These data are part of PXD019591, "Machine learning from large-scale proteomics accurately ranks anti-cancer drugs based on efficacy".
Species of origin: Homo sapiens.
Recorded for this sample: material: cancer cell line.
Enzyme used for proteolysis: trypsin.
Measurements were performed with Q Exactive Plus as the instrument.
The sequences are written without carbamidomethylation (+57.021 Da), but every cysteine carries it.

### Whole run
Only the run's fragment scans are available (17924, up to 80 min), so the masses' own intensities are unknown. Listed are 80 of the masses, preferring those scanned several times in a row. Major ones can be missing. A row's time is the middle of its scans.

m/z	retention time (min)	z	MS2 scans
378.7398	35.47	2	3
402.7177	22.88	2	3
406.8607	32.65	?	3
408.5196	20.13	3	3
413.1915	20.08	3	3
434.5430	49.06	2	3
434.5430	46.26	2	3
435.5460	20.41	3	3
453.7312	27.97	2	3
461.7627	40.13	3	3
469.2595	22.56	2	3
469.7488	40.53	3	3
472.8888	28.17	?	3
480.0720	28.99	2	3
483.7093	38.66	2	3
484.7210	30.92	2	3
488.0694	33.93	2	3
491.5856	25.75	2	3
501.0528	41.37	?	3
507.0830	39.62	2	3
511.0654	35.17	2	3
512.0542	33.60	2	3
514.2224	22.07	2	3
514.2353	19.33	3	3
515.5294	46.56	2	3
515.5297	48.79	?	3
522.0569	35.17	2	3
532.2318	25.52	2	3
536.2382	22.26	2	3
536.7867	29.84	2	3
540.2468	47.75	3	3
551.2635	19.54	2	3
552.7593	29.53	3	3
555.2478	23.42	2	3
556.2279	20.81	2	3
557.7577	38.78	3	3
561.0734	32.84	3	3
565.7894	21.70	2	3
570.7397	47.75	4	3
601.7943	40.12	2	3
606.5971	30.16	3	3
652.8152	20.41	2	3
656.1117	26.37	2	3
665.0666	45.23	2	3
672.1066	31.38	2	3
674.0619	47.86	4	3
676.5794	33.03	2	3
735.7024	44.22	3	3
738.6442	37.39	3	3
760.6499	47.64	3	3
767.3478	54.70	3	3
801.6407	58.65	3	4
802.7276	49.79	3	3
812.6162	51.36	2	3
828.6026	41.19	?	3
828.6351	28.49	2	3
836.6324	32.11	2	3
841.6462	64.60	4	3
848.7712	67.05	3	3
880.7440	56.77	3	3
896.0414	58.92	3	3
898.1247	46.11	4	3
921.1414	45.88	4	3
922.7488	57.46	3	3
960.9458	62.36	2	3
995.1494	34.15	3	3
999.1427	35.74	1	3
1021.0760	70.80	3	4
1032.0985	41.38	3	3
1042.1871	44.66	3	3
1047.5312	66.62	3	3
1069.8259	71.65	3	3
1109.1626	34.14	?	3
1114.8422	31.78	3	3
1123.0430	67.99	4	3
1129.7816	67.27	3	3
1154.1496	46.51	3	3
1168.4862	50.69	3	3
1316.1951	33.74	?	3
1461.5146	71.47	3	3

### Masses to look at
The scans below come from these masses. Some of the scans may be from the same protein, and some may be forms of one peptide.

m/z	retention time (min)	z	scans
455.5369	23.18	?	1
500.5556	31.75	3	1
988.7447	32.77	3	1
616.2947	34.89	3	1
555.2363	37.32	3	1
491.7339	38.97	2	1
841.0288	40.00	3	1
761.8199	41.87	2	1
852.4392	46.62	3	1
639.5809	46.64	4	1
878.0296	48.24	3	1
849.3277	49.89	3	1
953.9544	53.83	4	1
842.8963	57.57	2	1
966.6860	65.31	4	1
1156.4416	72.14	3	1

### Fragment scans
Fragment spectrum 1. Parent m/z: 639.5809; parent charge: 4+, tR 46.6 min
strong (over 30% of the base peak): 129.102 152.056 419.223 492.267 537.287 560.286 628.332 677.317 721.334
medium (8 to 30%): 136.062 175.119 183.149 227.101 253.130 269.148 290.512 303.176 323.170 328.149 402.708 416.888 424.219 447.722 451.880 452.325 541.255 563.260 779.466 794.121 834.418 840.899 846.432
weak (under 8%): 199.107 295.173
Candidate: KIPIPETPPQTPPQVLDS[Phospho]PHQR
Certainty: probable
From: Connector enhancer of kinase suppressor of ras 1 (CNKSR1, Q969H4)
Marked peaks: 175.119 [y1] | 199.107 [internal-TP] | 227.101 [internal-PE] | 269.148 [y4++] | 303.176 [y2] | 323.170 [internal-PPQ] | 328.149 [internal-PET] | 424.219 [internal-TPPQ] | 451.880 [y11+++] | 452.325 [b4] | 537.287 [y4] | 628.332 [y11-H3PO4++] | 677.317 [y11++] | 721.334 [y6-H3PO4] | 779.466 [b7] | 834.418 [y7-H3PO4]

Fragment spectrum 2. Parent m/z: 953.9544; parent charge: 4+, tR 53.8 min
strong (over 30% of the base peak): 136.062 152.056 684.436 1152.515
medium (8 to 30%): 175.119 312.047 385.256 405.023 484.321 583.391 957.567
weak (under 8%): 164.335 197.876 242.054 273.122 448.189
Candidate: NTAAEEHVAQGDATLEHSTNLDSS[Phospho]PSLSSVTVVPLR
Certainty: unlikely
Close rivals: NTAAEEHVAQGDATLEHSTNLDSSPS[Phospho]LSSVTVVPLR (unlikely); NTAAEEHVAQGDATLEHSTNLDS[Phospho]SPSLSSVTVVPLR (unlikely); NTAAEEHVAQGDATLEHS[Phospho]TNLDSSPSLSSVTVVPLR (unlikely)
From: Biorientation of chromosomes in cell division protein 1-like 1 (BOD1L1, Q8NFC6), if the peptide is right
Marked peaks (first sequence): 175.119 [y1] | 385.256 [y3] | 484.321 [y4] | 583.391 [y5] | 684.436 [y6] | 957.567 [y9]

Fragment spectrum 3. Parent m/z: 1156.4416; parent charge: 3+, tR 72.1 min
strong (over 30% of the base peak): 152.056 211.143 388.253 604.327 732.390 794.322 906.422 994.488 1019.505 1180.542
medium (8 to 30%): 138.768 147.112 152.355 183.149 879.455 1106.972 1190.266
Candidate: LPPTFFCGVCS[Phospho]DT[Phospho]DEDNGNGEDFQSELQK as its M+1 isotope
Certainty: possible
Close rivals: LPPTFFCGVCS[Phospho]DT[Phospho]DEDN[Deamidated]GNGEDFQSELQK (unlikely); LPPTFFCGVCS[Phospho]DT[Phospho]DEDNGN[Deamidated]GEDFQSELQK (unlikely); LPPT[Phospho]FFCGVCS[Phospho]DTDEDNGNGEDFQSELQK as its M+1 isotope (unlikely)
From: E3 SUMO-protein ligase RanBP2 (RANBP2, P49792)
Marked peaks (first sequence): 147.112 [y1] | 183.149 [a2] | 211.143 [b2] | 388.253 [y3] | 604.327 [y5] | 732.390 [y6] | 879.455 [y7] | 994.488 [y8] | 1019.505 [b9] | 1180.542 [y10]

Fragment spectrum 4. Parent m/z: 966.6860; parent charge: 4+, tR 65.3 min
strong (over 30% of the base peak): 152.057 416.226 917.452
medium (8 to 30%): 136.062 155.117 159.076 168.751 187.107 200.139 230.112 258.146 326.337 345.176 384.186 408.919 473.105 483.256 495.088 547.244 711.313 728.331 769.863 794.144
Candidate: SAVSPSTFNTSIPTNAVSVVSSVDSAQASDMGGES[Phospho]PGSR
Certainty: possible
From: Lipopolysaccharide-responsive and beige-like anchor protein (LRBA, P50851), if the peptide is right
Marked peaks: 159.076 [b2] | 258.146 [b3] | 345.176 [b4] | 384.186 [internal-PTNA] | 416.226 [y4] | 483.256 [internal-PTNAV] | 728.331 [y8-H3PO4]

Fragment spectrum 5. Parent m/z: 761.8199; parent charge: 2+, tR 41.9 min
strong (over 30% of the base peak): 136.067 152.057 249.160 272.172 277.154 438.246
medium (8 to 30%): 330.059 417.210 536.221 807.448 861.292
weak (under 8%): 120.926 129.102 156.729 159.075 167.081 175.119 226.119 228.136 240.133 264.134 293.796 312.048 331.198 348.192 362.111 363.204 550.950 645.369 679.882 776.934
Candidate: YIASVQGST[Phospho]PS[Phospho]PR
Certainty: possible
Close rivals: YIASVQGS[Phospho]TPS[Phospho]PR (unlikely); YIAS[Phospho]VQGSTPS[Phospho]PR (unlikely)
From: E3 SUMO-protein ligase RanBP2 (RANBP2, P49792)
Marked peaks (first sequence): 159.075 [internal-AS] | 175.119 [y1] | 228.136 [internal-VQ] | 249.160 [a2] | 272.172 [y2] | 277.154 [b2] | 348.192 [b3] | 362.111 [internal-PS[Phospho]P] | 417.210 [b4-H2O] | 438.246 [y4-H3PO4] | 536.221 [y4] | 861.292 [y7]

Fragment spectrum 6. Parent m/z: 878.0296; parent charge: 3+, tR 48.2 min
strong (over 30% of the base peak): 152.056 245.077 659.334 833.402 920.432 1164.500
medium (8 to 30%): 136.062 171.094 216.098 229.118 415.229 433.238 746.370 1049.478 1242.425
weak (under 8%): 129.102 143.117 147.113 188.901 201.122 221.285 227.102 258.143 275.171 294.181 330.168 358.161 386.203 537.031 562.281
Candidate: GLNTS[Phospho]QESDDDILDESSSPEGTQK
Certainty: possible
Close rivals: GLNTSQES[Phospho]DDDILDESSSPEGTQK (possible); GLNT[Phospho]SQESDDDILDESSSPEGTQK (unlikely)
From: Rho guanine nucleotide exchange factor 16 (ARHGEF16, Q5VV41)
Marked peaks (first sequence): 129.102 [y1-H2O] | 143.117 [a2] | 147.113 [y1] | 201.122 [internal-DI-CO] | 216.098 [internal-NT] | 227.102 [internal-PE] | 229.118 [internal-DI] | 245.077 [internal-DE] | 258.143 [y2-NH3] | 275.171 [y2] | 330.168 [y6++] | 358.161 [internal-LDE] | 386.203 [b4] | 415.229 [y4-H2O] | 433.238 [y4] | 562.281 [y5] | 659.334 [y6] | 746.370 [y7] | 833.402 [y8] | 920.432 [y9] | 1049.478 [y10] | 1164.500 [y11] | 1242.425 [b11]

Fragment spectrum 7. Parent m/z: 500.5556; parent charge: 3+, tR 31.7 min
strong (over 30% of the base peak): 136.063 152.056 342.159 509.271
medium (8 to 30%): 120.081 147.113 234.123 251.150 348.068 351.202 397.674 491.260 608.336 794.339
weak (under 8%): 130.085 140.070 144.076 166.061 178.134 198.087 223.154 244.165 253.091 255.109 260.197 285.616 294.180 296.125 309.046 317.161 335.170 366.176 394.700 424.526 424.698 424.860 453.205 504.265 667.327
Candidate: LHDSSGS[Phospho]QVGTGFK
Certainty: possible
Close rivals: LHDSS[Phospho]GSQVGTGFK (possible); LHDS[Phospho]SGSQVGTGFK (unlikely)
From: E3 SUMO-protein ligase RanBP2 (RANBP2, P49792)
Marked peaks (first sequence): 120.081 [Imm-F] | 130.085 [y1-NH3] | 147.113 [y1] | 223.154 [a2] | 251.150 [b2] | 253.091 [internal-HD] | 294.180 [y2] | 351.202 [y3] | 366.176 [b3] | 397.674 [b8-H3PO4++] | 453.205 [b4] | 491.260 [y5-H2O] | 509.271 [y5] | 608.336 [y6] | 794.339 [b8-H3PO4]

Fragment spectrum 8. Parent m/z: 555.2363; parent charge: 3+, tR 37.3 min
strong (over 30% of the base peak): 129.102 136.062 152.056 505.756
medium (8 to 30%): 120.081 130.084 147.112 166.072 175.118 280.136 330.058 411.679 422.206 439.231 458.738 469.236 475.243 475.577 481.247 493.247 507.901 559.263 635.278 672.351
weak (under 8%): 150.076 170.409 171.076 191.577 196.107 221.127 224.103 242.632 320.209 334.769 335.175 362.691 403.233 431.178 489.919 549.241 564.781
Candidate: TS[Phospho]PSKS[Phospho]PFLHSGMK
Certainty: likely
Close rivals: T[Phospho]SPSKS[Phospho]PFLHSGMK (unlikely)
From: AT-rich interactive domain-containing protein 1A (ARID1A, O14497)
Marked peaks (first sequence): 120.081 [Imm-F] | 129.102 [y1-H2O] | 130.084 [y1-NH3] | 147.112 [y1] | 171.076 [b2-H3PO4] | 280.136 [y5++] | 335.175 [y3] | 422.206 [y4] | 458.738 [y8++] | 493.247 [y9-H3PO4++] | 559.263 [y5] | 672.351 [y6]

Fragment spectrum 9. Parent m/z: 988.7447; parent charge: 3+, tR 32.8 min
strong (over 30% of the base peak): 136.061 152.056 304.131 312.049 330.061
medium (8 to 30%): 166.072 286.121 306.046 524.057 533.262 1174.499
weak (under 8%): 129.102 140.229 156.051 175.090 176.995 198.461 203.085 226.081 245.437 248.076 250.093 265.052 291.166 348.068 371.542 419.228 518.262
Candidate: MATLTSGGEKPNKDLES[Phospho]CSDDDNQGSK
Certainty: unlikely
Close rivals: MATLTSGGEKPNKDLESCS[Phospho]DDDNQGSK (unlikely); MATLTS[Phospho]GGEKPNKDLESCSDDDNQGSK (unlikely)
From: G patch domain-containing protein 4 (GPATCH4, Q5T3I0), if the peptide is right
Marked peaks (first sequence): 129.102 [y1-H2O] | 175.090 [a2] | 203.085 [b2] | 286.121 [b3-H2O] | 291.166 [y3] | 304.131 [b3] | 419.228 [y4] | 518.262 [b5] | 533.262 [y5]

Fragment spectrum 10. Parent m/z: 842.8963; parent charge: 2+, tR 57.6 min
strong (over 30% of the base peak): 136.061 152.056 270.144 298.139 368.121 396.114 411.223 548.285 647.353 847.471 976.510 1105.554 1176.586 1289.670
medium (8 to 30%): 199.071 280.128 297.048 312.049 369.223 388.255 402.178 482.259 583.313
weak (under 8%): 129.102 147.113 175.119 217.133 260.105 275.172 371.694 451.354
Candidate: S[Phospho]EVLAEESIVCLQK
Certainty: confident
From: Protein regulator of cytokinesis 1 (PRC1, O43663)
Marked peaks: 129.102 [y1-H2O] | 147.113 [y1] | 199.071 [b2-H3PO4] | 260.105 [internal-VC] | 275.172 [y2] | 297.048 [b2] | 298.139 [b3-H3PO4] | 368.121 [a3] | 388.255 [y3] | 396.114 [b3] | 402.178 [internal-CLQ] | 411.223 [b4-H3PO4] | 482.259 [b5-H3PO4] | 548.285 [y4] | 647.353 [y5] | 847.471 [y7] | 976.510 [y8] | 1105.554 [y9] | 1176.586 [y10] | 1289.670 [y11]

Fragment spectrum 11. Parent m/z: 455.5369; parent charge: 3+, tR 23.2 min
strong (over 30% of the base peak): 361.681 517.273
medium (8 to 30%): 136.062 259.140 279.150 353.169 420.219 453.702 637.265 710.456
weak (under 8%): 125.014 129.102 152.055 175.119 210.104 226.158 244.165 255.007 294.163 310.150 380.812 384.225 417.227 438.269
Candidate: ATHGS[Phospho]NSLPSSAR
Certainty: possible
Close rivals: ATHGSNS[Phospho]LPSSAR (possible); AT[Phospho]HGSNSLPSSAR (unlikely)
From: Disks large homolog 5 (DLG5, Q8TDM6)
Marked peaks (first sequence): 175.119 [y1] | 259.140 [y5++] | 310.150 [b3] | 420.219 [y4] | 517.273 [y5] | 637.265 [b7-H3PO4]

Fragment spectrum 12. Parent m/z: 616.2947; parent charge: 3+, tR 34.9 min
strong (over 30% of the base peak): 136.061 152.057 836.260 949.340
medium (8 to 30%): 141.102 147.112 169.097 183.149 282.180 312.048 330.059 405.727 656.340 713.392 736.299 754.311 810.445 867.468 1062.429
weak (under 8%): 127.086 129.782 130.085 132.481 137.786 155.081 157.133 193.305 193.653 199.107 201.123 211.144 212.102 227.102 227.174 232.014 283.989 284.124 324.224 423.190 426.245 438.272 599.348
Candidate: RSS[Phospho]ITEPEGPGGPNIQK
Certainty: possible
Close rivals: RS[Phospho]SITEPEGPGGPNIQK (unlikely)
From: Apoptosis-stimulating of p53 protein 1 (PPP1R13B, Q96KQ4)
Marked peaks (first sequence): 130.085 [y1-NH3] | 147.112 [y1] | 212.102 [internal-GPG] | 284.124 [internal-PEG] | 405.727 [y8++] | 426.245 [b4-H3PO4] | 599.348 [y5] | 656.340 [b6-H3PO4] | 713.392 [y7] | 736.299 [b6-H2O] | 754.311 [b6] | 810.445 [y8] | 867.468 [y9]

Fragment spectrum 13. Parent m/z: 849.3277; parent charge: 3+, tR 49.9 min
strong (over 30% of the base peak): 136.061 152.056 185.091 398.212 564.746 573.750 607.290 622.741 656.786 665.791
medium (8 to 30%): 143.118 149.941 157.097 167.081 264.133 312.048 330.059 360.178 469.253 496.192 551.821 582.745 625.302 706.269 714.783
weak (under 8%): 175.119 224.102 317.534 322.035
Candidate: none found

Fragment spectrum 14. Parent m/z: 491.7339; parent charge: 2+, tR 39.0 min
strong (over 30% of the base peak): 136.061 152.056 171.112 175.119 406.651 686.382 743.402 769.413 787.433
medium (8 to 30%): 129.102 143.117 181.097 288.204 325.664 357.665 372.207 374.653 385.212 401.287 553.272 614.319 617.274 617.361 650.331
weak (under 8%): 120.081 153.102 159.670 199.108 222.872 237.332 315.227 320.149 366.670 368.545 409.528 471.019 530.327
Candidate: PTS[Phospho]SELLR
Certainty: confident
From: Protein FAM83B (FAM83B, Q5T0W9)
Marked peaks: 171.112 [a2] | 175.119 [y1] | 181.097 [b2-H2O] | 199.108 [b2] | 288.204 [y2] | 401.287 [y3] | 530.327 [y4] | 617.361 [y5] | 686.382 [y6-H3PO4] | 787.433 [y7-H3PO4]

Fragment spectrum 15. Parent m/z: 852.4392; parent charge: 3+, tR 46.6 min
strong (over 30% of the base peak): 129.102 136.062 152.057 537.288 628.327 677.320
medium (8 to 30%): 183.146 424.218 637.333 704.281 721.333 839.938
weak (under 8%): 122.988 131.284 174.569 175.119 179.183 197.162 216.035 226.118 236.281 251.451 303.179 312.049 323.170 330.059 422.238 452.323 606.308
Same neutral mass as scan 1, at another charge and at about the same time. The peaks in common include scan 1's b4, y1, y2, y4 and y11++.
Candidate: KIPIPETPPQTPPQVLDS[Phospho]PHQR
Certainty: probable
From: Connector enhancer of kinase suppressor of ras 1 (CNKSR1, Q969H4)
Marked peaks: 175.119 [y1] | 226.118 [internal-PQ] | 303.179 [y2] | 323.170 [internal-PPQ] | 422.238 [internal-PPQV] | 424.218 [internal-TPPQ] | 452.323 [b4] | 537.288 [y4] | 606.308 [y5-H3PO4] | 628.327 [y11-H3PO4++] | 677.320 [y11++] | 704.281 [y5] | 721.333 [y6-H3PO4] | 839.938 [y15-H3PO4++]

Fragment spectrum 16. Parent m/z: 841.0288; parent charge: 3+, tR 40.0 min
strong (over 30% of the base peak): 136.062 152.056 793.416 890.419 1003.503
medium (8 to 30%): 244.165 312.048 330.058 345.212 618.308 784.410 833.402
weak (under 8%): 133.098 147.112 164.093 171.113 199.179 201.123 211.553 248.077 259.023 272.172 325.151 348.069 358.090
Candidate: EVNSCTTGSSNS[Phospho]TIIGSQGSETPK
Certainty: unlikely
Close rivals: EVNSCTTGSS[Phospho]NSTIIGSQGSETPK (unlikely); EVNSCTTGS[Phospho]SNSTIIGSQGSETPK (unlikely); EVNS[Phospho]CTTGSSNSTIIGSQGSETPK (unlikely)
From: Protein FAM83B (FAM83B, Q5T0W9), if the peptide is right
Marked peaks (first sequence): 147.112 [y1] | 201.123 [a2] | 244.165 [y2] | 325.151 [b3-H2O] | 345.212 [y3] | 618.308 [y6] | 833.402 [y8] | 890.419 [y9] | 1003.503 [y10]

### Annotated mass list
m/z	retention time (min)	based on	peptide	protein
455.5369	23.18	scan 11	ATHGS[Phospho]NSLPSSAR (site uncertain)	DLG5
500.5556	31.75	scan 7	LHDSSGS[Phospho]QVGTGFK (site uncertain)	RANBP2
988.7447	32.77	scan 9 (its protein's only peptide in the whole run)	MATLTSGGEKPNKDLES[Phospho]CSDDDNQGSK (only a guess)	GPATCH4, if the peptide is right (rests on one peptide)
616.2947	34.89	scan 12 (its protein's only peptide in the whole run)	RSS[Phospho]ITEPEGPGGPNIQK (site uncertain)	PPP1R13B (rests on one peptide)
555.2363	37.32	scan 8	TS[Phospho]PSKS[Phospho]PFLHSGMK (site uncertain)	ARID1A
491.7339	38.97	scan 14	PTS[Phospho]SELLR	FAM83B
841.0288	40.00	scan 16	EVNSCTTGSSNS[Phospho]TIIGSQGSETPK (only a guess)	FAM83B, if the peptide is right
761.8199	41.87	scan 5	YIASVQGST[Phospho]PS[Phospho]PR (site uncertain)	RANBP2
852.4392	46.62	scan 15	KIPIPETPPQTPPQVLDS[Phospho]PHQR	CNKSR1
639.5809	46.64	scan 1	KIPIPETPPQTPPQVLDS[Phospho]PHQR	CNKSR1
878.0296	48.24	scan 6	GLNTS[Phospho]QESDDDILDESSSPEGTQK (site uncertain)	ARHGEF16
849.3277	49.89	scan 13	unassigned	-
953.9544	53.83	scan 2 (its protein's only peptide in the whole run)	NTAAEEHVAQGDATLEHSTNLDSS[Phospho]PSLSSVTVVPLR (only a guess)	BOD1L1, if the peptide is right (rests on one peptide)
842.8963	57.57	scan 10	S[Phospho]EVLAEESIVCLQK	PRC1
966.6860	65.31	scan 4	SAVSPSTFNTSIPTNAVSVVSSVDSAQASDMGGES[Phospho]PGSR (uncertain)	LRBA, if the peptide is right
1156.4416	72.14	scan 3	LPPTFFCGVCS[Phospho]DT[Phospho]DEDNGNGEDFQSELQK as its M+1 isotope (modification uncertain)	RANBP2

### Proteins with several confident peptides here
- Scans 3, 5 and 7: 3 peptides of E3 SUMO-protein ligase RanBP2 (RANBP2, P49792). These scans cover residues 11-23, 1829-1842 and 2731-2759 of its 3224 residues.